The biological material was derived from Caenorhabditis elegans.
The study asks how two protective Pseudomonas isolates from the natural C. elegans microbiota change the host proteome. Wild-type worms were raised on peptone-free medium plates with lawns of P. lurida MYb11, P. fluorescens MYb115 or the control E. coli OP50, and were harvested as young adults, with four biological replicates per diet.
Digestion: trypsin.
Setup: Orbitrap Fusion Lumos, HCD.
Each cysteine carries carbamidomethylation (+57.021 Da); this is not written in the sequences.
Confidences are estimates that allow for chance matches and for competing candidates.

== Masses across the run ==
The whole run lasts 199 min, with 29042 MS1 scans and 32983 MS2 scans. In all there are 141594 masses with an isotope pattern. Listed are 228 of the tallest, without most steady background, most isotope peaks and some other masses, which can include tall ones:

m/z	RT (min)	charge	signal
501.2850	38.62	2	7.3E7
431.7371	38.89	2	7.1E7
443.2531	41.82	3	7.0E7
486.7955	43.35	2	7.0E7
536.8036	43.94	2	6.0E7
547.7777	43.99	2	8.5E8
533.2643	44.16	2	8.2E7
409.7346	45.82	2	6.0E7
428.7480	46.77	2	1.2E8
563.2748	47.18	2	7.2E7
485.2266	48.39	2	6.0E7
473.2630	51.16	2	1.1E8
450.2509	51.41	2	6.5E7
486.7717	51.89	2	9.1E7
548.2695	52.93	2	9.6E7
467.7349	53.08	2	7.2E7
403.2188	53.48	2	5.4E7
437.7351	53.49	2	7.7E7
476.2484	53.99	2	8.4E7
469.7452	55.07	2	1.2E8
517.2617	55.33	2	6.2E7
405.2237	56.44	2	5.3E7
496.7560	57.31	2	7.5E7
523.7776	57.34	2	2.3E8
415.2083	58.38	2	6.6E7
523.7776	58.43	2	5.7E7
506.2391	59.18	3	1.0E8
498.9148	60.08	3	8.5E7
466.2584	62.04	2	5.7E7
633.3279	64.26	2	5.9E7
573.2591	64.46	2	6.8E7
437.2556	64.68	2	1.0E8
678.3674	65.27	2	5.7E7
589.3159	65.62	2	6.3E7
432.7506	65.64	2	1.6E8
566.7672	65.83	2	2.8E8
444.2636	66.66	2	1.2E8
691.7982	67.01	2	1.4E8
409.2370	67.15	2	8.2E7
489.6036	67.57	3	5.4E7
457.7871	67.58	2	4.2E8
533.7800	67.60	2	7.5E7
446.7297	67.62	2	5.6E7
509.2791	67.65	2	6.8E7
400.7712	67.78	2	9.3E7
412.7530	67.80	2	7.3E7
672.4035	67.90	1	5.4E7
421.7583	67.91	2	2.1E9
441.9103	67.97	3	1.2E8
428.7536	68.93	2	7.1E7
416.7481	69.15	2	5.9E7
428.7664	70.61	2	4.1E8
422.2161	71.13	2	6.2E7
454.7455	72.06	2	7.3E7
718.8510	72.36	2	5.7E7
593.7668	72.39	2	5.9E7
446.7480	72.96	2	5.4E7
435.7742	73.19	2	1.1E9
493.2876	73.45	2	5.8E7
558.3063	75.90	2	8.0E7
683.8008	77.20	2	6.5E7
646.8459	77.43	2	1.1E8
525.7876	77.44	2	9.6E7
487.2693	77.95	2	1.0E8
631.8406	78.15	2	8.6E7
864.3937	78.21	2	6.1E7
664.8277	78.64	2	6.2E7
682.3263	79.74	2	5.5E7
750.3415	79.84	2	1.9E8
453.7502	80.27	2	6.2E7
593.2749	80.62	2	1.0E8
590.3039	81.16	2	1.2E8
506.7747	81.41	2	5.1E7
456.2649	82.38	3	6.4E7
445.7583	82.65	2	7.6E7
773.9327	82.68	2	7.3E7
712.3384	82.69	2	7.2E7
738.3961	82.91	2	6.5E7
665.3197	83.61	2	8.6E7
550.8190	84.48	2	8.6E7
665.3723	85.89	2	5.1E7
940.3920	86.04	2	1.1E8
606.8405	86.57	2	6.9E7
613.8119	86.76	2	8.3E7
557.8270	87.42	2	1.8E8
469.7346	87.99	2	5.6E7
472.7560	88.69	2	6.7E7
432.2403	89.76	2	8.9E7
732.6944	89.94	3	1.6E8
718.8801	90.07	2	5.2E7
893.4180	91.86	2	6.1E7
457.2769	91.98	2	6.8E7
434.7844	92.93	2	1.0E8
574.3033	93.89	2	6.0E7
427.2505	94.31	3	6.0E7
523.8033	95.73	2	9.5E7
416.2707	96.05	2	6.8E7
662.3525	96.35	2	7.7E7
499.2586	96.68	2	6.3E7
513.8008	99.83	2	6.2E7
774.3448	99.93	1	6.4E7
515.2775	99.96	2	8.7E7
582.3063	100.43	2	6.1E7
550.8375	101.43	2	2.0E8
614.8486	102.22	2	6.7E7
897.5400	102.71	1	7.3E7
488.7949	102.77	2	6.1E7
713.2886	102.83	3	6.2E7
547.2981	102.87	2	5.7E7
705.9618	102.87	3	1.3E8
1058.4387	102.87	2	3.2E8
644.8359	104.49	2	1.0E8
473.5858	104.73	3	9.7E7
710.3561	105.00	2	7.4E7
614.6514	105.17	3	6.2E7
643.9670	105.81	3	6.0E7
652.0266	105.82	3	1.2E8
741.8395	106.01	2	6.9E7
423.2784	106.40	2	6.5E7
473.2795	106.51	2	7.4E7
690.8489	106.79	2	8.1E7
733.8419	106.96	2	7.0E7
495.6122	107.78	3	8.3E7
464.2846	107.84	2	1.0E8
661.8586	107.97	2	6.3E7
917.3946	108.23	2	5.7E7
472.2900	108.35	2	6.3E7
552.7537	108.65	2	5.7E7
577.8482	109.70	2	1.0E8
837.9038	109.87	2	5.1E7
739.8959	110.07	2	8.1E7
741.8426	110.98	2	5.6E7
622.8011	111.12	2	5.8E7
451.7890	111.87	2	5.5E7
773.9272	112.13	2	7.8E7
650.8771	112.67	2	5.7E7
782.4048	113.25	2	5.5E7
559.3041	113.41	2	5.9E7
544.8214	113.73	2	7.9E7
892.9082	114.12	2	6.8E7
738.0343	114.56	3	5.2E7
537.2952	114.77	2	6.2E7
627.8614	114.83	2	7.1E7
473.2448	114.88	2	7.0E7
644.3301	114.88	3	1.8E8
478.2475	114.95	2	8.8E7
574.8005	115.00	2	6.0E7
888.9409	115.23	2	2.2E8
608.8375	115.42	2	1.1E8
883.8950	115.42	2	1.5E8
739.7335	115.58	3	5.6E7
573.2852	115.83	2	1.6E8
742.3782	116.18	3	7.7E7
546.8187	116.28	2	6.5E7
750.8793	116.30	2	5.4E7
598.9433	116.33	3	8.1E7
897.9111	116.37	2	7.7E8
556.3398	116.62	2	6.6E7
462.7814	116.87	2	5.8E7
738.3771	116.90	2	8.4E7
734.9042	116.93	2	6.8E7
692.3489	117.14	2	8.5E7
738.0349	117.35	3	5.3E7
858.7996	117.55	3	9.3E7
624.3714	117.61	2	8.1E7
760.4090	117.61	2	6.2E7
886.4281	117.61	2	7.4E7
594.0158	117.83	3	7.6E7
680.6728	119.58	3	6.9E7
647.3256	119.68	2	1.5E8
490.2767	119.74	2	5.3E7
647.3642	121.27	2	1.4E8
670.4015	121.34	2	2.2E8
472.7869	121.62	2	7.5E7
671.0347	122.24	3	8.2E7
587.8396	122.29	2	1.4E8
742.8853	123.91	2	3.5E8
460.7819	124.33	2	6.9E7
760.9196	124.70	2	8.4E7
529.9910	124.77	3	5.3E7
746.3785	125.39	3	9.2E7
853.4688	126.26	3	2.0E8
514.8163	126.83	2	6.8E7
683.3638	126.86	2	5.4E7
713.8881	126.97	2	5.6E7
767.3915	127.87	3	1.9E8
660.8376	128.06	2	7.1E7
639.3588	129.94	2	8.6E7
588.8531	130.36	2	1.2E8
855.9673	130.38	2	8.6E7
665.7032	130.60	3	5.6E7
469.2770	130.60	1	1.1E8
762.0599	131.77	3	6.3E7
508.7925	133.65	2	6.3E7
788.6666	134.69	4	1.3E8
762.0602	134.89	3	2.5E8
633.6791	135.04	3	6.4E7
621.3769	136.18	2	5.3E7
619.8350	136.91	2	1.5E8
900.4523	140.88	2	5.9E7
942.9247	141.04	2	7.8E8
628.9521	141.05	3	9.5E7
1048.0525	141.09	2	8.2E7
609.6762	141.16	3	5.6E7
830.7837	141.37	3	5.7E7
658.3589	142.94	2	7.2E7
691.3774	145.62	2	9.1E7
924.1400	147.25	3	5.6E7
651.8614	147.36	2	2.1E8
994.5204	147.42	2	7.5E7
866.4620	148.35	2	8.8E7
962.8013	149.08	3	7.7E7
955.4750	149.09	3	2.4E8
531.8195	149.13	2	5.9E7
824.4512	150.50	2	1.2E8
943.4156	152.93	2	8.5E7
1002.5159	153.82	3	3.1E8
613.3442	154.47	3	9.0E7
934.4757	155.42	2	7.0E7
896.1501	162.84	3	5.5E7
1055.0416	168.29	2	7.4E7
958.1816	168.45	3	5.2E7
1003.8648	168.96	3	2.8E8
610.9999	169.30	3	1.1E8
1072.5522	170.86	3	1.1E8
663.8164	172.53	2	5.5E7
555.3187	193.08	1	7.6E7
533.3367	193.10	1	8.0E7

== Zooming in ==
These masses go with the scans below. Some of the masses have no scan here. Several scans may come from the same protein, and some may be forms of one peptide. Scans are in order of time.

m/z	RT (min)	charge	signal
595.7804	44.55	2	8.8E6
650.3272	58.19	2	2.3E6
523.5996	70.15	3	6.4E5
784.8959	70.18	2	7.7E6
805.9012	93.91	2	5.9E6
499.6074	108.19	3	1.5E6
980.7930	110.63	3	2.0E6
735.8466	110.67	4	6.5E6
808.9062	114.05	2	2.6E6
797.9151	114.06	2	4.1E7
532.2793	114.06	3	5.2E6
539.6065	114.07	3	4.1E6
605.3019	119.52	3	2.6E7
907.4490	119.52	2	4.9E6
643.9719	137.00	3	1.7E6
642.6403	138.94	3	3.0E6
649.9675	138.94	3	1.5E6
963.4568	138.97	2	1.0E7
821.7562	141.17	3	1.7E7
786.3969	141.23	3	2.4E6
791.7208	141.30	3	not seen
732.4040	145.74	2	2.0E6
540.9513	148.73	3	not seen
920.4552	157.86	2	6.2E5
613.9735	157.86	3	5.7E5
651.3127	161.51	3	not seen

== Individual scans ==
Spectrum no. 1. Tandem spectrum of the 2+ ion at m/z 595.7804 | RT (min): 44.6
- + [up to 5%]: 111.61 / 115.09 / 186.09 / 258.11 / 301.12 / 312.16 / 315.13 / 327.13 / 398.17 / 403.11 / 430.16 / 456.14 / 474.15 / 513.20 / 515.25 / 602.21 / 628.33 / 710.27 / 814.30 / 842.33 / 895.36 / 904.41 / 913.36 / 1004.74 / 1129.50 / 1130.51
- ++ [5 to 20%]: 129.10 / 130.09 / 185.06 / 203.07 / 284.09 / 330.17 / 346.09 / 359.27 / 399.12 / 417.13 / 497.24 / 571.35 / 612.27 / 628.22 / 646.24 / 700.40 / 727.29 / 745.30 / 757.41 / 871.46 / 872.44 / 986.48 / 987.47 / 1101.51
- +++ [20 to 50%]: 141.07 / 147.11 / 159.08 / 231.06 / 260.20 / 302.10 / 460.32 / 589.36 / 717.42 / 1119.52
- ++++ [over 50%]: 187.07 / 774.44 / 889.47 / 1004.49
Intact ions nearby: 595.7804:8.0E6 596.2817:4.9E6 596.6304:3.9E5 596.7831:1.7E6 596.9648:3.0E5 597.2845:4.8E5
Candidate: ADDDGQETVIK - 99%
Ions assigned:
| m/z | ion |
|---|---|
| 129.10 | y(1)-H2O |
| 130.09 | y(1)-NH3 |
| 147.11 | y(1) |
| 159.08 | a(2) |
| 186.09 | int(GQ) |
| 187.07 | b(2) |
| 203.07 | int(DD-CO) |
| 231.06 | int(DD) |
| 258.11 | int(QE) |
| 260.20 | y(2) |
| 284.09 | b(3)-H2O |
| 301.12 | int(DGQ) |
| 302.10 | b(3) |
| 312.16 | int(ETV-H2O) |
| 315.13 | int(GQE) |
| 330.17 | int(ETV) |
| 346.09 | int(DDD) |
| 359.27 | y(3) |
| 399.12 | b(4)-H2O |
| 403.11 | int(DDDG) |
| 417.13 | b(4) |
| 430.16 | int(DGQE) |
| 456.14 | b(5)-H2O |
| 460.32 | y(4) |
| 474.15 | b(5) |
| 571.35 | y(5)-H2O |
| 589.36 | y(5) |
| 602.21 | b(6) |
| 700.40 | y(6)-NH3 |
| 717.42 | y(6) |
| 757.41 | y(7)-NH3 |
| 774.44 | y(7) |
| 814.30 | b(8)-H2O |
| 871.46 | y(8)-H2O |
| 872.44 | y(8)-NH3 |
| 889.47 | y(8) |
| 913.36 | b(9)-H2O |
| 986.48 | y(9)-H2O |
| 987.47 | y(9)-NH3 |
| 1004.49 | y(9) |
| 1101.51 | y(10)-H2O |
| 1119.52 | y(10) |

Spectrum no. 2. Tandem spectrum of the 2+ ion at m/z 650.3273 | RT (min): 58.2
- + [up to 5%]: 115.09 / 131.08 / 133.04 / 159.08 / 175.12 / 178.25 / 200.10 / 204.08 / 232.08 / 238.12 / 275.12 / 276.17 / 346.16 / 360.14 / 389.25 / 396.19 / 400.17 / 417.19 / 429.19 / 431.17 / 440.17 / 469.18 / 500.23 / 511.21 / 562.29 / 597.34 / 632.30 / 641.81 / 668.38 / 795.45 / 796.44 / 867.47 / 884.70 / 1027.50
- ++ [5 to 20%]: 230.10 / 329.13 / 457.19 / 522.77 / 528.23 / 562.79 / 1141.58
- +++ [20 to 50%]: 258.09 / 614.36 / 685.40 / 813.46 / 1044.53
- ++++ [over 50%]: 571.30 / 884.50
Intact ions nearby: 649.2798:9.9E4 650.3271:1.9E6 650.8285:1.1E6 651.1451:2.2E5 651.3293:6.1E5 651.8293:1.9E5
Candidate: SAPCAQAPQLTR - 99%
Ions assigned:
| m/z | ion |
|---|---|
| 131.08 | a(2) |
| 133.04 | immonium C(cam) |
| 159.08 | b(2) |
| 175.12 | y(1) |
| 200.10 | int(AQ) |
| 204.08 | int(CA-CO) |
| 230.10 | int(PC-CO) |
| 232.08 | int(CA) |
| 238.12 | b(3)-H2O |
| 258.09 | int(PC) |
| 276.17 | y(2) |
| 329.13 | int(APC) |
| 360.14 | int(CAQ) |
| 389.25 | y(3) |
| 431.17 | int(CAQA) |
| 457.19 | int(PCAQ) |
| 469.18 | b(5)-H2O |
| 522.77 | y(9)++ |
| 528.23 | int(PCAQA) |
| 562.29 | y(10)-H2O++ |
| 562.79 | y(10)-NH3++ |
| 571.30 | y(10)++ |
| 597.34 | y(5)-NH3 |
| 614.36 | y(5) |
| 685.40 | y(6) |
| 795.45 | y(7)-H2O |
| 796.44 | y(7)-NH3 |
| 813.46 | y(7) |
| 867.47 | y(8)-NH3 |
| 884.50 | y(8) |
| 1027.50 | y(9)-NH3 |
| 1044.53 | y(9) |
| 1141.58 | y(10) |

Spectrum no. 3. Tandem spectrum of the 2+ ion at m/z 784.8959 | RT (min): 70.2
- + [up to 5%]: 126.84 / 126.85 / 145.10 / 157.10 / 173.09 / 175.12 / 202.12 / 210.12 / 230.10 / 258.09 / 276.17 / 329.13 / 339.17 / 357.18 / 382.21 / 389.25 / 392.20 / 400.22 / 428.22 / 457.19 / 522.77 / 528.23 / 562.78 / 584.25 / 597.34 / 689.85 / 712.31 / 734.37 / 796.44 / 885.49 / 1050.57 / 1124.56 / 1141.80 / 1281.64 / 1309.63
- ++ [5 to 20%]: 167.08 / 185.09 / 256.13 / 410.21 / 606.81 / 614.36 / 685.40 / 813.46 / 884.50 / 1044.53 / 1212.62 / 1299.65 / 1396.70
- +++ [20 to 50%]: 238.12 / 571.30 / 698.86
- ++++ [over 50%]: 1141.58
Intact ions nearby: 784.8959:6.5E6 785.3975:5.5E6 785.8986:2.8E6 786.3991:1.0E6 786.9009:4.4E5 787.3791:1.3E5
Compared with scan 2, the neutral mass is about 269.14 Da heavier. Recurring here: that scan's y(5), y(6), y(7), y(8), y(9), y(9)++, y(10) and y(10)++. Moved by the same mass: that scan's b(2) to 428.22 (b(5) here).
Candidate: TAPSAPCAQAPQLTR - 99%
Ions assigned:
| m/z | ion |
|---|---|
| 145.10 | a(2) |
| 157.10 | int(PS-CO) |
| 167.08 | int(PS-H2O) |
| 173.09 | b(2) |
| 175.12 | y(1) |
| 185.09 | int(PS) |
| 230.10 | int(PC-CO) |
| 238.12 | int(APS-H2O) |
| 256.13 | int(APS) |
| 258.09 | int(PC) |
| 276.17 | y(2) |
| 329.13 | int(APC) |
| 339.17 | b(4)-H2O |
| 357.18 | b(4) |
| 389.25 | y(3) |
| 400.22 | a(5) |
| 410.21 | b(5)-H2O |
| 428.22 | b(5) |
| 457.19 | int(PCAQ) |
| 522.77 | y(9)++ |
| 528.23 | int(PCAQA) |
| 562.78 | y(10)-NH3++ |
| 571.30 | y(10)++ |
| 584.25 | int(PSAPCA) |
| 597.34 | y(5)-NH3 |
| 606.81 | y(11)++ |
| 614.36 | y(5) |
| 685.40 | y(6) |
| 689.85 | y(13)-H2O++ |
| 698.86 | y(13)++ |
| 734.37 | y(14)++ |
| 796.44 | y(7)-NH3 |
| 813.46 | y(7) |
| 884.50 | y(8) |
| 1044.53 | y(9) |
| 1124.56 | y(10)-NH3 |
| 1141.58 | y(10) |
| 1212.62 | y(11) |
| 1281.64 | y(12)-H2O |
| 1299.65 | y(12) |
| 1396.70 | y(13) |

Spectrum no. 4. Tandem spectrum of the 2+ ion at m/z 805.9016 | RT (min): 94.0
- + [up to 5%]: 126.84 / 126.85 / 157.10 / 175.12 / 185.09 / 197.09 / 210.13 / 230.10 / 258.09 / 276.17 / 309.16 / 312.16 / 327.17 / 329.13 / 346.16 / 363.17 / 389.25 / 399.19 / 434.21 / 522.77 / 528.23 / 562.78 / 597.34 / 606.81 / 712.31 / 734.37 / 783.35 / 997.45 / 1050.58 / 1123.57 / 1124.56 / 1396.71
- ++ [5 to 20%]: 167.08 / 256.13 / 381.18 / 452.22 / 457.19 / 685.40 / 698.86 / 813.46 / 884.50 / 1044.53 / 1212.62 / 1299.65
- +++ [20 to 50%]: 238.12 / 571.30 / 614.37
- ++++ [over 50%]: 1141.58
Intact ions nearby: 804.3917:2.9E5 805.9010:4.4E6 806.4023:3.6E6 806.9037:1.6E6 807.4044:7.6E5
Relative to scan 3, this peptide measures about 42.01 Da heavier. Shared peaks include scan 3's y(10), y(10)++, y(11), y(11)++, y(12), y(13), y(13)++ and y(14)++. Shifted by that mass: scan 3's b(4) to 399.19.
Candidate: [+42.0106]-TAPSAPCAQAPQLTR - 99%
Ions assigned:
| m/z | ion |
|---|---|
| 157.10 | int(PS-CO) |
| 167.08 | int(PS-H2O) |
| 175.12 | y(1) |
| 185.09 | int(PS) |
| 197.09 | b(2)-H2O |
| 230.10 | int(PC-CO) |
| 238.12 | int(APS-H2O) |
| 256.13 | int(APS) |
| 258.09 | int(PC) |
| 276.17 | y(2) |
| 312.16 | b(3) |
| 327.17 | int(APSA) |
| 329.13 | int(APC) |
| 381.18 | b(4)-H2O |
| 389.25 | y(3) |
| 399.19 | b(4) |
| 452.22 | b(5)-H2O |
| 457.19 | int(PCAQ) |
| 522.77 | y(9)++ |
| 528.23 | int(PCAQA) |
| 562.78 | y(10)-NH3++ |
| 571.30 | y(10)++ |
| 597.34 | y(5)-NH3 |
| 606.81 | y(11)++ |
| 614.37 | y(5) |
| 685.40 | y(6) |
| 698.86 | y(13)++ |
| 734.37 | y(14)++ |
| 813.46 | y(7) |
| 884.50 | y(8) |
| 997.45 | b(10) |
| 1044.53 | y(9) |
| 1123.57 | y(10)-H2O |
| 1124.56 | y(10)-NH3 |
| 1141.58 | y(10) |
| 1212.62 | y(11) |
| 1299.65 | y(12) |
| 1396.71 | y(13) |

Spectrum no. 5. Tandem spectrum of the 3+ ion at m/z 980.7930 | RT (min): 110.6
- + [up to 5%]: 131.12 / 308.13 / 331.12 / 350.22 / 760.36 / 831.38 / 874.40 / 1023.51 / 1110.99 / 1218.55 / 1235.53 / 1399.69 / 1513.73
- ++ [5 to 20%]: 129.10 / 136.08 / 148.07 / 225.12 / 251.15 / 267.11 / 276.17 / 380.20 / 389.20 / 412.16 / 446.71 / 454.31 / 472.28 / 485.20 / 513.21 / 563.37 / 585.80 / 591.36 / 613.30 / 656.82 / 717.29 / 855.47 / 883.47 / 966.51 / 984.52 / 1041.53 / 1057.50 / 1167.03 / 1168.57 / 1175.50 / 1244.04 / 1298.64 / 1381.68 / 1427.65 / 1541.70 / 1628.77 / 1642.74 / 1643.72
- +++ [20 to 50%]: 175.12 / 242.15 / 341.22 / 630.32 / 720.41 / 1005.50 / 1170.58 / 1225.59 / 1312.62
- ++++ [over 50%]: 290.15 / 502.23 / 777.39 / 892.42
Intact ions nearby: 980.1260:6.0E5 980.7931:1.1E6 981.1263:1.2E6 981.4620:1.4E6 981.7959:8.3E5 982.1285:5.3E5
Candidate: IQVLHEYTGEQTNDSGYIDFKPDDR - 99%
Ions assigned:
| m/z | ion |
|---|---|
| 136.08 | immonium Y |
| 175.12 | y(1) |
| 225.12 | b(2)-NH3 |
| 242.15 | b(2) |
| 251.15 | int(LH) |
| 267.11 | int(HE) |
| 276.17 | int(FK) |
| 290.15 | y(2) |
| 308.13 | int(SGY) |
| 331.12 | int(TND) |
| 341.22 | b(3) |
| 350.22 | int(VLH) |
| 380.20 | y(6)-H2O++ |
| 389.20 | y(6)++ |
| 446.71 | y(7)++ |
| 454.31 | b(4) |
| 485.20 | y(4)-NH3 |
| 502.23 | y(4) |
| 563.37 | a(5) |
| 585.80 | b(10)++ |
| 591.36 | b(5) |
| 613.30 | y(10)++ |
| 630.32 | y(5) |
| 656.82 | y(11)++ |
| 720.41 | b(6) |
| 760.36 | y(6)-NH3 |
| 777.39 | y(6) |
| 855.47 | a(7) |
| 883.47 | b(7) |
| 892.42 | y(7) |
| 966.51 | b(8)-H2O |
| 984.52 | b(8) |
| 1005.50 | y(8) |
| 1041.53 | b(9) |
| 1110.99 | y(19)++ |
| 1168.57 | y(9) |
| 1170.58 | b(10) |
| 1225.59 | y(10) |
| 1235.53 | y(21)-NH3++ |
| 1244.04 | y(21)++ |
| 1298.64 | b(11) |
| 1312.62 | y(11) |
| 1381.68 | b(12)-H2O |
| 1399.69 | b(12) |
| 1427.65 | y(12) |
| 1513.73 | b(13) |
| 1541.70 | y(13) |
| 1628.77 | b(14) |
| 1642.74 | y(14) |

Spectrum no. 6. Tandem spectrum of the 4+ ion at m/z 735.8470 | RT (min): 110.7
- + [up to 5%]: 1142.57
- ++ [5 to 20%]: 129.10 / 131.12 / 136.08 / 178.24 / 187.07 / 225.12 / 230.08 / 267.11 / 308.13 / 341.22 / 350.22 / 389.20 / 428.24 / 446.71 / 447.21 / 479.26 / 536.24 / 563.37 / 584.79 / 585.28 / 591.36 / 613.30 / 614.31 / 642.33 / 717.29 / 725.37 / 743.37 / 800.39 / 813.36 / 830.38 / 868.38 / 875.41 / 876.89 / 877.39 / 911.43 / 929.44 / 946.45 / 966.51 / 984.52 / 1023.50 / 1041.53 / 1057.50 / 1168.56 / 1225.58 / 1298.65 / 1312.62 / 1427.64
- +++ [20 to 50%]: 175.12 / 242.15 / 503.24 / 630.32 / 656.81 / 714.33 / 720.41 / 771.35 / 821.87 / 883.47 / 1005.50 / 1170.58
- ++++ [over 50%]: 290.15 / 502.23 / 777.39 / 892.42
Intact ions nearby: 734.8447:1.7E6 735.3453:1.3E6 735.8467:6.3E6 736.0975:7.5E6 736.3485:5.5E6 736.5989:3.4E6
The same neutral mass as scan 5, in a different charge state and at about the same time. The peaks in common include scan 5's y(7)++, y(8), y(9), y(10), y(10)++, y(11), y(11)++ and y(12).
Candidate: IQVLHEYTGEQTNDSGYIDFKPDDR - 99%
Ions assigned:
| m/z | ion |
|---|---|
| 136.08 | immonium Y |
| 175.12 | y(1) |
| 187.07 | int(GE) |
| 225.12 | b(2)-NH3 |
| 230.08 | int(ND) |
| 242.15 | b(2) |
| 267.11 | int(HE) |
| 290.15 | y(2) |
| 308.13 | int(SGY) |
| 341.22 | b(3) |
| 350.22 | int(VLH) |
| 389.20 | y(6)++ |
| 446.71 | y(7)++ |
| 447.21 | y(7)++ M+1 |
| 479.26 | int(VLHE) |
| 502.23 | y(4) |
| 563.37 | a(5) |
| 584.79 | y(9)++ |
| 591.36 | b(5) |
| 613.30 | y(10)++ |
| 630.32 | y(5) |
| 656.81 | y(11)++ |
| 714.33 | y(12)++ |
| 720.41 | b(6) |
| 771.35 | y(13)++ |
| 777.39 | y(6) |
| 813.36 | y(14)-NH3++ |
| 821.87 | y(14)++ |
| 876.89 | y(15)-H2O++ |
| 877.39 | y(15)-NH3++ |
| 883.47 | b(7) |
| 892.42 | y(7) |
| 966.51 | b(8)-H2O |
| 984.52 | b(8) |
| 1005.50 | y(8) |
| 1041.53 | b(9) |
| 1168.56 | y(9) |
| 1170.58 | b(10) |
| 1225.58 | y(10) |
| 1312.62 | y(11) |
| 1427.64 | y(12) |

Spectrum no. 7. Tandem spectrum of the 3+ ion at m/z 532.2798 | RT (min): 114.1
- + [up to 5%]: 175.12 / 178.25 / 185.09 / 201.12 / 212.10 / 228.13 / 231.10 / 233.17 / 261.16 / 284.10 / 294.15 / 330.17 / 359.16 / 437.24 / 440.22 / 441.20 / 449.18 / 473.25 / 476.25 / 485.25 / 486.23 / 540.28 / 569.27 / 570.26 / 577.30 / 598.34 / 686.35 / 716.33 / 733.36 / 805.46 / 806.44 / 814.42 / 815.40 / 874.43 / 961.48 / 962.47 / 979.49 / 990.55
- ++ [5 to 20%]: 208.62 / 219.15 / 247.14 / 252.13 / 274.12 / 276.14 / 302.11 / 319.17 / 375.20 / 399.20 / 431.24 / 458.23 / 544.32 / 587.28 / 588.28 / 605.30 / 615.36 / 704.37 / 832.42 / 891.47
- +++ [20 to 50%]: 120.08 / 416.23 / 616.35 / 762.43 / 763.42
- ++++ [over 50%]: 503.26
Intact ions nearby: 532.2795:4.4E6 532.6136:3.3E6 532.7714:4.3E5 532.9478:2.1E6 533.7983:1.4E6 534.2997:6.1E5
Candidate: VFQTEVQFISPSGR - 99%
Ions assigned:
| m/z | ion |
|---|---|
| 120.08 | immonium F |
| 175.12 | y(1) |
| 185.09 | int(SP) |
| 201.12 | int(IS) |
| 208.62 | y(4)++ |
| 219.15 | a(2) |
| 228.13 | int(VQ) |
| 231.10 | int(TE) |
| 233.17 | int(FI-CO) |
| 247.14 | b(2) |
| 252.13 | y(5)++ |
| 261.16 | int(FI) |
| 276.14 | int(FQ) |
| 319.17 | y(3) |
| 330.17 | int(TEV) |
| 375.20 | b(3) |
| 399.20 | y(4)-NH3 |
| 416.23 | y(4) |
| 437.24 | y(8)-H2O++ |
| 476.25 | b(4) |
| 485.25 | y(5)-H2O |
| 486.23 | y(5)-NH3 |
| 503.26 | y(5) |
| 577.30 | a(5) |
| 587.28 | b(5)-H2O |
| 598.34 | y(6)-H2O |
| 605.30 | b(5) |
| 616.35 | y(6) |
| 686.35 | b(6)-H2O |
| 704.37 | b(6) |
| 763.42 | y(7) |
| 814.42 | b(7)-H2O |
| 815.40 | b(7)-NH3 |
| 832.42 | b(7) |
| 891.47 | y(8) |
| 961.48 | b(8)-H2O |
| 962.47 | b(8)-NH3 |
| 979.49 | b(8) |
| 990.55 | y(9) |

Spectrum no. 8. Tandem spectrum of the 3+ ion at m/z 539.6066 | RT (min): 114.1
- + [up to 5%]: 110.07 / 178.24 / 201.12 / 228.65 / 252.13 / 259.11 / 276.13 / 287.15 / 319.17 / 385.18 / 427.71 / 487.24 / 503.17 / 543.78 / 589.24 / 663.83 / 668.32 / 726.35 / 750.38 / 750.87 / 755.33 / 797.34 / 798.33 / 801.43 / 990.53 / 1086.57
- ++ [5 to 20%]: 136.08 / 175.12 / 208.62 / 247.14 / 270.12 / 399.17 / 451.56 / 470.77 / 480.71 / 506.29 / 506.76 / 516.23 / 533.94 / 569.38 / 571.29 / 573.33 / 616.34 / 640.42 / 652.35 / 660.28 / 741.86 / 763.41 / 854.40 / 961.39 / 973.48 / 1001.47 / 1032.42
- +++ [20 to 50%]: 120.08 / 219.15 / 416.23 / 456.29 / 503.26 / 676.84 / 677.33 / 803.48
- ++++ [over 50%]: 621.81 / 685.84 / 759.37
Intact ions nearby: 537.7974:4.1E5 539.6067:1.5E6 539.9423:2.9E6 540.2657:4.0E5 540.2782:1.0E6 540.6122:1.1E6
Against scan 7, the neutral mass is about 21.98 Da heavier. Shared peaks include that scan's y(1), y(3), y(4), y(4)++, y(5), y(5)++, y(6) and y(7). Shifted by that mass: that scan's b(6) to 726.35, b(7) to 854.40, b(8) to 1001.47.
Candidate: VFQTEVQFISPSGR, carrying a sodium ion in place of a proton (+21.982 Da) at an undetermined site - 90%
Ions assigned:
| m/z | ion |
|---|---|
| 120.08 | immonium F |
| 175.12 | y(1) |
| 201.12 | int(IS) |
| 208.62 | y(4)++ |
| 219.15 | a(2) |
| 247.14 | b(2) |
| 252.13 | y(5)++ |
| 276.13 | int(FQ) |
| 319.17 | y(3) |
| 416.23 | y(4) |
| 503.26 | y(5) |
| 571.29 | y(10)++ |
| 616.34 | y(6) |
| 621.81 | y(11)++ |
| 676.84 | y(12)-H2O++ |
| 677.33 | y(12)-NH3++ |
| 685.84 | y(12)++ |
| 726.35 | b(6) |
| 759.37 | y(13)++ |
| 763.41 | y(7) |
| 854.40 | b(7) |
| 973.48 | a(8) |
| 990.53 | y(9) |
| 1001.47 | b(8) |

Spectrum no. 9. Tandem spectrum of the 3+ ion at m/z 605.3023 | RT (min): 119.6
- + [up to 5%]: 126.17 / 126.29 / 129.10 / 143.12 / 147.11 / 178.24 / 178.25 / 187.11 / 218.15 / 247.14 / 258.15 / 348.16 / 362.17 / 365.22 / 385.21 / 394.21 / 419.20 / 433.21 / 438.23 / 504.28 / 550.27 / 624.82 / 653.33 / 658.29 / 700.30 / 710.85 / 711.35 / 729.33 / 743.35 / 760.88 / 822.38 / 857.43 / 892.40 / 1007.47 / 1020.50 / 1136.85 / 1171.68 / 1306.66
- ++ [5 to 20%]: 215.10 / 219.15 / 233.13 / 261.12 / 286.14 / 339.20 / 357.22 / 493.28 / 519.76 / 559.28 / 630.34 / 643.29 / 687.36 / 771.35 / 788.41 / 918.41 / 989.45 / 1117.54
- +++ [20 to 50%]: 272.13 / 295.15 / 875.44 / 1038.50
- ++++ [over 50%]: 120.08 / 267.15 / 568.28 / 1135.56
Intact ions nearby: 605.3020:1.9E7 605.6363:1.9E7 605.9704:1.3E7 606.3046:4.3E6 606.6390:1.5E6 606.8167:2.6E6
Candidate: FFVDGLPYSTGHGAFAK - 99%
Ions assigned:
| m/z | ion |
|---|---|
| 120.08 | immonium F |
| 129.10 | y(1)-H2O |
| 147.11 | y(1) |
| 187.11 | int(VD-CO) |
| 215.10 | int(VD) |
| 218.15 | y(2) |
| 233.13 | int(PY-CO) |
| 247.14 | y(5)++ |
| 261.12 | int(PY) |
| 267.15 | a(2) |
| 272.13 | int(VDG) |
| 286.14 | int(DGL) |
| 295.15 | b(2) |
| 348.16 | int(PYS) |
| 362.17 | int(FVD) |
| 365.22 | y(3) |
| 385.21 | int(VDGL) |
| 394.21 | b(3) |
| 419.20 | int(FVDG) |
| 438.23 | y(9)++ |
| 493.28 | y(5) |
| 519.76 | y(10)++ |
| 559.28 | y(11)-H2O++ |
| 568.28 | y(11)++ |
| 624.82 | y(12)++ |
| 630.34 | y(6) |
| 643.29 | int(PYSTGH) |
| 653.33 | y(13)++ |
| 687.36 | y(7) |
| 710.85 | y(14)++ |
| 711.35 | y(14)++ M+1 |
| 788.41 | y(8) |
| 857.43 | y(9)-H2O |
| 875.44 | y(9) |
| 1020.50 | y(10)-H2O |
| 1038.50 | y(10) |
| 1117.54 | y(11)-H2O |
| 1135.56 | y(11) |

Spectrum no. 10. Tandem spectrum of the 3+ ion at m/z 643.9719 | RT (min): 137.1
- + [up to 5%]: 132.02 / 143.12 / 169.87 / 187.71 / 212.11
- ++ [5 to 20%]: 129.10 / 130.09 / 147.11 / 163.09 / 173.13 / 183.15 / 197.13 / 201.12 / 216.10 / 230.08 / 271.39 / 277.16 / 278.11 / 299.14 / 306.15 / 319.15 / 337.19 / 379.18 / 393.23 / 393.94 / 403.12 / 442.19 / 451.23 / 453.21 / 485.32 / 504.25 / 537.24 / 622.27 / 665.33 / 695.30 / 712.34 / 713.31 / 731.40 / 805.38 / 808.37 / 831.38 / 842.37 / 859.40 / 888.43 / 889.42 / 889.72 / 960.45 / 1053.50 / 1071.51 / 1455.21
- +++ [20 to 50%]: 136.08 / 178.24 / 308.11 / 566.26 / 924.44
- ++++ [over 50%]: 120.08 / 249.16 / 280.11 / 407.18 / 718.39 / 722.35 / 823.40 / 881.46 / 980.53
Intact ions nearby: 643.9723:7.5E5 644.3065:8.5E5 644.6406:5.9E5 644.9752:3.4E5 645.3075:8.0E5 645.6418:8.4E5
Candidate: IYYNTGFFTTGVDNW[+3.9949]K - 90%
Ions assigned:
| m/z | ion |
|---|---|
| 120.08 | immonium F |
| 129.10 | y(1)-H2O |
| 130.09 | y(1)-NH3 |
| 136.08 | immonium Y |
| 147.11 | y(1) |
| 216.10 | int(NT) |
| 230.08 | int(DN) |
| 249.16 | a(2) |
| 277.16 | b(2) |
| 278.11 | int(YN) |
| 306.15 | int(TGF) |
| 337.19 | y(2) |
| 451.23 | y(3) |
| 453.21 | int(TGFF) |
| 566.26 | y(4) |
| 665.33 | y(5) |
| 695.30 | b(6)-NH3 |
| 722.35 | y(6) |
| 805.38 | y(7)-H2O |
| 823.40 | y(7) |
| 842.37 | b(7)-NH3 |
| 859.40 | b(7) |
| 924.44 | y(8) |
| 1053.50 | y(9)-H2O |
| 1071.51 | y(9) |

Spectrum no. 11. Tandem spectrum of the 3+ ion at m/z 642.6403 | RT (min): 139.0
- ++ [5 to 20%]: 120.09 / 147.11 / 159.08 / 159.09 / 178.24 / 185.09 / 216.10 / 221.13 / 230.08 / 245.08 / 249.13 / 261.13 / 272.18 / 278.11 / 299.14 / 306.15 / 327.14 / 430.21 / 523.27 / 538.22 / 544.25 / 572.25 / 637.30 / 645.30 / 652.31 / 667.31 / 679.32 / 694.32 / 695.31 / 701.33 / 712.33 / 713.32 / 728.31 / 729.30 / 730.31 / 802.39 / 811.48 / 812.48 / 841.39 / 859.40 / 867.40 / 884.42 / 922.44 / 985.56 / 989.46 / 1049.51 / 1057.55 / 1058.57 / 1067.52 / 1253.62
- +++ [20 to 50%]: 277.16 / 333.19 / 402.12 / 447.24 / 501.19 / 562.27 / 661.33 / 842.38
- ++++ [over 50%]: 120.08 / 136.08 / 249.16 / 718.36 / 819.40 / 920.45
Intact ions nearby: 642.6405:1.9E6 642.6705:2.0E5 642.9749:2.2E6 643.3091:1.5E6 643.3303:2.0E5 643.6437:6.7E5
Relative to scan 10, this peptide measures about 3.99 Da lighter. Recurring here: that scan's b(2), b(7) and y(1). Shifted by that mass: scan 10's y(2) to 333.19, y(3) to 447.24, y(4) to 562.27, y(5) to 661.33, y(6) to 718.36.
Candidate: IYYNTGFFTTGVDNWK - 99%
Ions assigned:
| m/z | ion |
|---|---|
| 120.08 | immonium F |
| 136.08 | immonium Y |
| 147.11 | y(1) |
| 159.08 | int(TG) |
| 159.09 | immonium W |
| 216.10 | int(NT) |
| 221.13 | int(FT-CO) |
| 230.08 | int(DN) |
| 249.13 | int(FT) |
| 249.16 | a(2) |
| 277.16 | b(2) |
| 278.11 | int(YN) |
| 299.14 | int(YY-CO) |
| 306.15 | int(TGF) |
| 327.14 | int(YY) |
| 333.19 | y(2) |
| 430.21 | y(3)-NH3 |
| 447.24 | y(3) |
| 544.25 | y(4)-H2O |
| 562.27 | y(4) |
| 637.30 | b(5)-H2O |
| 661.33 | y(5) |
| 694.32 | b(6)-H2O |
| 701.33 | y(6)-NH3 |
| 712.33 | b(6) |
| 718.36 | y(6) |
| 819.40 | y(7) |
| 841.39 | b(7)-H2O |
| 842.38 | b(7)-NH3 |
| 859.40 | b(7) |
| 920.45 | y(8) |
| 1049.51 | y(9)-H2O |
| 1067.52 | y(9) |

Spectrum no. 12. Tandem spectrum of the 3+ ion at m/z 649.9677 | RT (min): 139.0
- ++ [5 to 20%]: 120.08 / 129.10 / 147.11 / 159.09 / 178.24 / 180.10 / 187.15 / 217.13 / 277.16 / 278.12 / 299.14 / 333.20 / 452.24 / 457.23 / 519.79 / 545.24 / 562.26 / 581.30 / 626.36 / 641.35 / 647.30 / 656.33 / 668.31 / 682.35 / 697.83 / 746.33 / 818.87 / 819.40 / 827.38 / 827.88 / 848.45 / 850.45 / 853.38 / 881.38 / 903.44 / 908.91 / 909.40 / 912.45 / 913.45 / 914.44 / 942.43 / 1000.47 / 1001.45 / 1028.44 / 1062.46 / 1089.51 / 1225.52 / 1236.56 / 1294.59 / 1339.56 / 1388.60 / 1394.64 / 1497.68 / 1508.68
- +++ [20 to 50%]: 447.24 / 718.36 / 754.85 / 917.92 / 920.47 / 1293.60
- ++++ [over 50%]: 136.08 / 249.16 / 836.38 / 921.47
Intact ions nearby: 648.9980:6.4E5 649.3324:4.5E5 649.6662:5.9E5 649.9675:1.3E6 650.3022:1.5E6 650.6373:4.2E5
Candidate: not identified

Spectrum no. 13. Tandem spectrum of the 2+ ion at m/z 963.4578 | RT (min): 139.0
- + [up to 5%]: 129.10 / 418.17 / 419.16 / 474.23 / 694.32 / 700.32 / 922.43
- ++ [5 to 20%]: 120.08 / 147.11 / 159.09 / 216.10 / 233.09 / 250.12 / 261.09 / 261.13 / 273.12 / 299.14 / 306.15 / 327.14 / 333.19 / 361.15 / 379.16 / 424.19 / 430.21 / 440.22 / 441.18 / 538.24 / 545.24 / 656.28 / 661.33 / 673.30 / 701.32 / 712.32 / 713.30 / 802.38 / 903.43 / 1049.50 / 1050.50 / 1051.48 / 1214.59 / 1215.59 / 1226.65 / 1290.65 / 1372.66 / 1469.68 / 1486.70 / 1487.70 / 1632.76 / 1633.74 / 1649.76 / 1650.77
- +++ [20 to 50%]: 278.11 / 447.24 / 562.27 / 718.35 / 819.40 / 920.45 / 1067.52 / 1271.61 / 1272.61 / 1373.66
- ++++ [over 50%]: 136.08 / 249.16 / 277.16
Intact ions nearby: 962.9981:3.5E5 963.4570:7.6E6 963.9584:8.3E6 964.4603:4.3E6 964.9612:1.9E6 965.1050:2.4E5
Same neutral mass as scan 11, at another charge and at about the same time. Shared peaks include scan 11's y(2), y(3), y(4), y(5), y(6), y(7), y(8) and y(9).
Candidate: IYYNTGFFTTGVDNWK - 99%
Ions assigned:
| m/z | ion |
|---|---|
| 120.08 | immonium F |
| 129.10 | y(1)-H2O |
| 136.08 | immonium Y |
| 147.11 | y(1) |
| 159.09 | immonium W |
| 216.10 | int(NT) |
| 249.16 | a(2) |
| 250.12 | int(YN-CO) |
| 273.12 | int(NTG) |
| 277.16 | b(2) |
| 278.11 | int(YN) |
| 299.14 | int(YY-CO) |
| 306.15 | int(TGF) |
| 327.14 | int(YY) |
| 333.19 | y(2) |
| 361.15 | int(YNT-H2O) |
| 379.16 | int(YNT) |
| 430.21 | y(3)-NH3 |
| 440.22 | b(3) |
| 441.18 | int(YYN) |
| 447.24 | y(3) |
| 545.24 | y(4)-NH3 |
| 562.27 | y(4) |
| 661.33 | y(5) |
| 694.32 | b(6)-H2O |
| 701.32 | y(6)-NH3 |
| 718.35 | y(6) |
| 802.38 | y(7)-NH3 |
| 819.40 | y(7) |
| 903.43 | y(8)-NH3 |
| 920.45 | y(8) |
| 1049.50 | y(9)-H2O |
| 1050.50 | y(9)-NH3 |
| 1067.52 | y(9) |
| 1214.59 | y(10) |
| 1215.59 | y(10) M+1 |
| 1271.61 | y(11) |
| 1272.61 | y(11) M+1 |
| 1372.66 | y(12) |
| 1373.66 | y(12) M+1 |
| 1469.68 | y(13)-NH3 |
| 1486.70 | y(13) |
| 1487.70 | y(13) M+1 |
| 1649.76 | y(14) |

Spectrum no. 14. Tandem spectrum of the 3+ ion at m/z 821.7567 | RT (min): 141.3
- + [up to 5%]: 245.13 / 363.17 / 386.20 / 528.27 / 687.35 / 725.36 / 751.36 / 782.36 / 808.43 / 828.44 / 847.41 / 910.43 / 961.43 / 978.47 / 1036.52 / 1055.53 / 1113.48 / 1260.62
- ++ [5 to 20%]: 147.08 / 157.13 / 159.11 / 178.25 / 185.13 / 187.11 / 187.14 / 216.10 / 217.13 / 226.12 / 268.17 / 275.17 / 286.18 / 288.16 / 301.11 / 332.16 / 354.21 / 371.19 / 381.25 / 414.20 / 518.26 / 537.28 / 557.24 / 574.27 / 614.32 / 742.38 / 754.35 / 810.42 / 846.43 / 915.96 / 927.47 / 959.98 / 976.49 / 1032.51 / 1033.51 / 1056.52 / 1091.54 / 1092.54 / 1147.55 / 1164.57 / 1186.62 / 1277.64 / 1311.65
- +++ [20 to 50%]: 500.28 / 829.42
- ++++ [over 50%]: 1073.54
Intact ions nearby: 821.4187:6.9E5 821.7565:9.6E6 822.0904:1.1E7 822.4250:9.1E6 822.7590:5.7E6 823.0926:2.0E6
Candidate: SVTTFNTLGENILPFSQNPQKQ - 99%
Ions assigned:
| m/z | ion |
|---|---|
| 147.08 | y(1) |
| 159.11 | a(2) |
| 187.11 | b(2) |
| 216.10 | int(NT) |
| 217.13 | int(PF-CO) |
| 226.12 | int(PQ) |
| 245.13 | int(PF) |
| 275.17 | y(2) |
| 288.16 | b(3) |
| 301.11 | int(GEN) |
| 332.16 | int(PFS) |
| 354.21 | int(PQK) |
| 363.17 | int(TFN) |
| 371.19 | b(4)-H2O |
| 386.20 | y(3)-NH3 |
| 414.20 | int(LGEN) |
| 500.28 | y(4) |
| 518.26 | b(5)-H2O |
| 528.27 | y(9)-H2O++ |
| 537.28 | y(9)++ |
| 574.27 | int(PFSQN) |
| 614.32 | y(5) |
| 725.36 | y(6)-NH3 |
| 742.38 | y(6) |
| 751.36 | b(7) |
| 829.42 | y(7) |
| 846.43 | b(8)-H2O |
| 847.41 | b(8)-NH3 |
| 976.49 | y(8) |
| 1032.51 | b(10)-H2O |
| 1055.53 | y(9)-H2O |
| 1056.52 | y(9)-NH3 |
| 1073.54 | y(9) |
| 1147.55 | b(11)-NH3 |
| 1164.57 | b(11) |
| 1186.62 | y(10) |
| 1260.62 | b(12)-NH3 |
| 1277.64 | b(12) |

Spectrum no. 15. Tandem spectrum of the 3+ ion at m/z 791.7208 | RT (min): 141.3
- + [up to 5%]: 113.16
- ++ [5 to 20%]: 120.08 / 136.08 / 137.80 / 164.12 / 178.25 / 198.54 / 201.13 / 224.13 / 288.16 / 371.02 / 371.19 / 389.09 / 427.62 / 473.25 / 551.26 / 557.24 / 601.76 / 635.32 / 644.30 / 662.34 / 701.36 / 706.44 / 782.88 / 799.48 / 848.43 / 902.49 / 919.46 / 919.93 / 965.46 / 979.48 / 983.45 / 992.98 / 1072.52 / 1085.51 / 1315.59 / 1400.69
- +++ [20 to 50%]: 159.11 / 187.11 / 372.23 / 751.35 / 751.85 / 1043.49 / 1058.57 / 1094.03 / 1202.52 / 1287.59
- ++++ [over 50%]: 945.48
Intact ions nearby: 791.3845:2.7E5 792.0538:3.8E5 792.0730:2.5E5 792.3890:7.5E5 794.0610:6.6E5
Against scan 14, the neutral mass is about 90.11 Da lighter. Recurring here: scan 14's b(2), b(3) and b(7).
Candidate: SVTTFNTLGENILPFSQNPQK, carrying a potassium ion in place of a proton (+37.956 Da) at an undetermined site - 90%
Ions assigned:
| m/z | ion |
|---|---|
| 120.08 | immonium F |
| 159.11 | a(2) |
| 187.11 | b(2) |
| 201.13 | int(VT) |
| 288.16 | b(3) |
| 371.19 | b(4)-H2O |
| 372.23 | y(3) |
| 473.25 | y(8)++ |
| 701.36 | y(6) |
| 751.35 | b(7) |
| 848.43 | y(7) |
| 919.46 | y(16)++ |
| 945.48 | y(8) |
| 992.98 | y(17)++ |
| 1043.49 | y(18)++ |
| 1058.57 | y(9) |
| 1085.51 | y(19)-NH3++ |
| 1094.03 | y(19)++ |
| 1202.52 | b(11) |
| 1315.59 | b(12) |

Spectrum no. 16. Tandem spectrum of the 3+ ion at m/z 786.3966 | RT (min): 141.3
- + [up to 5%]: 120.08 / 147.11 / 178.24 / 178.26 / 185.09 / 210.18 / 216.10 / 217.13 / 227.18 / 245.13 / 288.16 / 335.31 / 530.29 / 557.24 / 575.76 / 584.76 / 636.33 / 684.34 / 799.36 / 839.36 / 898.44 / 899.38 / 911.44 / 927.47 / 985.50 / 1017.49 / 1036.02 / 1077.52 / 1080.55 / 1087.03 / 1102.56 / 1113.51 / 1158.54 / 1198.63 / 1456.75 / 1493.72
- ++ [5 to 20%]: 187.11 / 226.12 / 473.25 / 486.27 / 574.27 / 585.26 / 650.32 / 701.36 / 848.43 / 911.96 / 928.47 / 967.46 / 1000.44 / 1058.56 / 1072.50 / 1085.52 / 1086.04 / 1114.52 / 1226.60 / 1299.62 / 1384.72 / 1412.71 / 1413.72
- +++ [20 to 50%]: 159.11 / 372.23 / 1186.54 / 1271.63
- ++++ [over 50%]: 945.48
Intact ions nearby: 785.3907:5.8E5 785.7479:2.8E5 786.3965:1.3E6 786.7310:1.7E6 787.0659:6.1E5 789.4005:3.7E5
Relative to scan 15, this peptide measures about 15.97 Da lighter. The peaks in common include that scan's b(2), b(3), y(3), y(6), y(7), y(8), y(8)++ and y(9). Moved by the same mass, divided by the ion's charge: that scan's b(11) to 1186.54, b(12) to 1299.62, y(19)++ to 1086.04.
Candidate: SVTTFNTLGENILPFSQNPQK plus a sodium ion in place of a proton (+21.982 Da), site not determined - 90%
Ions assigned:
| m/z | ion |
|---|---|
| 120.08 | immonium F |
| 147.11 | y(1) |
| 159.11 | a(2) |
| 187.11 | b(2) |
| 216.10 | int(NT) |
| 217.13 | int(PF-CO) |
| 226.12 | int(PQ) |
| 227.18 | int(IL) |
| 245.13 | int(PF) |
| 288.16 | b(3) |
| 372.23 | y(3) |
| 473.25 | y(8)++ |
| 486.27 | y(4) |
| 650.32 | b(6) |
| 684.34 | y(6)-NH3 |
| 701.36 | y(6) |
| 848.43 | y(7) |
| 927.47 | y(8)-H2O |
| 945.48 | y(8) |
| 1058.56 | y(9) |
| 1072.50 | b(10) |
| 1077.52 | y(19)-NH3++ |
| 1086.04 | y(19)++ |
| 1158.54 | a(11) |
| 1186.54 | b(11) |
| 1271.63 | a(12) |
| 1299.62 | b(12) |
| 1384.72 | a(13) |
| 1412.71 | b(13) |
| 1413.72 | b(13) M+1 |

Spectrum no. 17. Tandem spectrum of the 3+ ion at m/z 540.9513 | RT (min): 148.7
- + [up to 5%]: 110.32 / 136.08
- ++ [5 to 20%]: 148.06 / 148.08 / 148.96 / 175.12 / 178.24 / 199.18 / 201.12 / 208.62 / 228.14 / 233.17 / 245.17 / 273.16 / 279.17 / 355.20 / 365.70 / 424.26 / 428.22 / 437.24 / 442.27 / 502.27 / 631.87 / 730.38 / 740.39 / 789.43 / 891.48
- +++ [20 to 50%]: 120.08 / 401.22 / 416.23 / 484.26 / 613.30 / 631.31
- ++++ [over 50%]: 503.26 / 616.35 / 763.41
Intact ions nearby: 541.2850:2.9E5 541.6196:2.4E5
Relative to scan 7, the neutral mass is about 26.01 Da heavier. The peaks in common include that scan's y(1), y(4), y(4)++, y(5), y(6), y(7) and y(8). Moved by the same mass: that scan's b(2) to 273.16, b(3) to 401.22, b(4) to 502.27, b(5) to 631.31, b(6) to 730.38.
Candidate: [+26.0157]-VFQTEVQFISPSGR - 90%
Ions assigned:
| m/z | ion |
|---|---|
| 120.08 | immonium F |
| 175.12 | y(1) |
| 201.12 | int(IS) |
| 208.62 | y(4)++ |
| 228.14 | int(VQ) |
| 245.17 | a(2) |
| 273.16 | b(2) |
| 401.22 | b(3) |
| 416.23 | y(4) |
| 437.24 | y(8)-H2O++ |
| 484.26 | b(4)-H2O |
| 502.27 | b(4) |
| 503.26 | y(5) |
| 613.30 | b(5)-H2O |
| 616.35 | y(6) |
| 631.31 | b(5) |
| 730.38 | b(6) |
| 763.41 | y(7) |
| 891.48 | y(8) |

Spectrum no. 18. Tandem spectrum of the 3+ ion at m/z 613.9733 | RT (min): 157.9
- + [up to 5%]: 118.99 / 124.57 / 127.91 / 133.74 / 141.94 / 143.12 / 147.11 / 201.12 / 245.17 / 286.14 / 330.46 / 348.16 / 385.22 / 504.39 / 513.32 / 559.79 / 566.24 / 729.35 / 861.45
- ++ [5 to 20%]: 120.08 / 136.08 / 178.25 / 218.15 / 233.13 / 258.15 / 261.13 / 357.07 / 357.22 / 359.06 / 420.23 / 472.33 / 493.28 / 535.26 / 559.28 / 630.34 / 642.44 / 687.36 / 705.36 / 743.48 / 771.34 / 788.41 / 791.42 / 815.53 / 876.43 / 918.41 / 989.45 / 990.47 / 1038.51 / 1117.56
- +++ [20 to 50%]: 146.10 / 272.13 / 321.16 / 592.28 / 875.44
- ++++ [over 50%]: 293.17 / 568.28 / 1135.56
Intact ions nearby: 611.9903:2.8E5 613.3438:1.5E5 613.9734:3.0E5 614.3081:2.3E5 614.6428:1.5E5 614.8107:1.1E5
Against scan 9, the neutral mass is about 26.01 Da heavier. Shared peaks include that scan's y(5), y(6), y(7), y(8), y(9), y(10), y(11) and y(11)++. Shifted by that mass: that scan's b(2) to 321.16, b(3) to 420.23.
Candidate: [+26.0157]-FFVDGLPYSTGHGAFAK - 90%
Ions assigned:
| m/z | ion |
|---|---|
| 120.08 | immonium F |
| 136.08 | immonium Y |
| 146.10 | a(1) |
| 147.11 | y(1) |
| 201.12 | y(2)-NH3 |
| 218.15 | y(2) |
| 233.13 | int(PY-CO) |
| 261.13 | int(PY) |
| 272.13 | int(VDG) |
| 286.14 | int(DGL) |
| 293.17 | a(2) |
| 321.16 | b(2) |
| 348.16 | int(PYS) |
| 420.23 | b(3) |
| 493.28 | y(5) |
| 535.26 | b(4) |
| 559.28 | y(11)-H2O++ |
| 568.28 | y(11)++ |
| 592.28 | b(5) |
| 630.34 | y(6) |
| 687.36 | y(7) |
| 705.36 | b(6) |
| 729.35 | b(14)-H2O++ |
| 788.41 | y(8) |
| 875.44 | y(9) |
| 1038.51 | y(10) |
| 1117.56 | y(11)-H2O |
| 1135.56 | y(11) |

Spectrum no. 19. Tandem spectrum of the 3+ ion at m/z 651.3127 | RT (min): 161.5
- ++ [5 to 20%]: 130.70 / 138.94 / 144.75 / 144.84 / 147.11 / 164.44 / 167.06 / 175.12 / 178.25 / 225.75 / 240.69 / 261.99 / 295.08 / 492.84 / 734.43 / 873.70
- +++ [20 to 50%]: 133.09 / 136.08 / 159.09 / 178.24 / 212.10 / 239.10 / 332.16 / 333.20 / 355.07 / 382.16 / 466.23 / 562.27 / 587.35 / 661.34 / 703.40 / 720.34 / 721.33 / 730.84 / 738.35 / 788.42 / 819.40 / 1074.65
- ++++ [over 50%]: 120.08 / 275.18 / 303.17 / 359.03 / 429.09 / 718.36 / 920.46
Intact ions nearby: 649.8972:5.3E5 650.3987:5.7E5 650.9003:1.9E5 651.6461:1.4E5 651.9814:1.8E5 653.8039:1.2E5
Relative to scan 13, this peptide measures about 26.02 Da heavier. Shared peaks include that scan's y(1), y(2), y(4), y(5), y(6), y(7) and y(8). Shifted by that mass: scan 13's b(2) to 303.17, b(3) to 466.23.
Candidate: [+26.0157]-IYYNTGFFTTGVDNWK - 90%
Ions assigned:
| m/z | ion |
|---|---|
| 120.08 | immonium F |
| 136.08 | immonium Y |
| 147.11 | y(1) |
| 159.09 | immonium W |
| 275.18 | a(2) |
| 303.17 | b(2) |
| 333.20 | y(2) |
| 466.23 | b(3) |
| 562.27 | y(4) |
| 661.34 | y(5) |
| 718.36 | y(6) |
| 720.34 | b(6)-H2O |
| 721.33 | b(6)-NH3 |
| 738.35 | b(6) |
| 819.40 | y(7) |
| 920.46 | y(8) |

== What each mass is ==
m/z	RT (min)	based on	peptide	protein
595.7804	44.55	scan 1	ADDDGQETVIK	pud-3
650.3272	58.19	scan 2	SAPCAQAPQLTR	pud-3
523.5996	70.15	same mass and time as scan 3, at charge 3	TAPSAPCAQAPQLTR	pud-3
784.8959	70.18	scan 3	TAPSAPCAQAPQLTR	pud-3
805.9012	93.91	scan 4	[+42.0106]-TAPSAPCAQAPQLTR	pud-3
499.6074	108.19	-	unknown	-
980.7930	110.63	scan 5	IQVLHEYTGEQTNDSGYIDFKPDDR	pud-3
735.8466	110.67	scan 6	IQVLHEYTGEQTNDSGYIDFKPDDR	pud-3
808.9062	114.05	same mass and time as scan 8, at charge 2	VFQTEVQFISPSGR and a sodium ion in place of a proton (+21.982 Da), position not fixed by the fragments	pud-3
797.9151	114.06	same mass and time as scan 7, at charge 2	VFQTEVQFISPSGR	pud-3
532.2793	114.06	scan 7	VFQTEVQFISPSGR	pud-3
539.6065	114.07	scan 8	VFQTEVQFISPSGR with a sodium ion in place of a proton (+21.982 Da) (unlocalised)	pud-3
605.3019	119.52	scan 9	FFVDGLPYSTGHGAFAK	pud-3
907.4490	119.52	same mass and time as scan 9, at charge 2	FFVDGLPYSTGHGAFAK	pud-3
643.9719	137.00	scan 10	IYYNTGFFTTGVDNW[+3.9949]K	pud-3
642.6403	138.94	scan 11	IYYNTGFFTTGVDNWK	pud-3
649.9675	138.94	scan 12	unknown	-
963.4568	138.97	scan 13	IYYNTGFFTTGVDNWK	pud-3
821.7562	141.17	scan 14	SVTTFNTLGENILPFSQNPQKQ	pud-3
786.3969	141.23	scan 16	SVTTFNTLGENILPFSQNPQK plus a sodium ion in place of a proton (+21.982 Da), site not determined	pud-3
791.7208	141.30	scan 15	SVTTFNTLGENILPFSQNPQK plus a potassium ion in place of a proton (+37.956 Da), site not determined	pud-3
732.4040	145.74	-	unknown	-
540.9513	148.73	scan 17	[+26.0157]-VFQTEVQFISPSGR	pud-3
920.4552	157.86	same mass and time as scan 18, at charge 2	[+26.0157]-FFVDGLPYSTGHGAFAK	pud-3
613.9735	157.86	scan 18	[+26.0157]-FFVDGLPYSTGHGAFAK	pud-3
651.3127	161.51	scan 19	[+26.0157]-IYYNTGFFTTGVDNWK	pud-3

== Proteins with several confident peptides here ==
- Scans 1, 2, 3, 4, 5, 6, 7, 8, 9, 10, 11, 13, 14, 15, 16, 17, 18 and 19: 9 peptides of 5C820 (pud-3, G5EEV5). These scans cover residues 2-16, 33-57, 64-79, 102-118 and 126-172 of its 172 residues.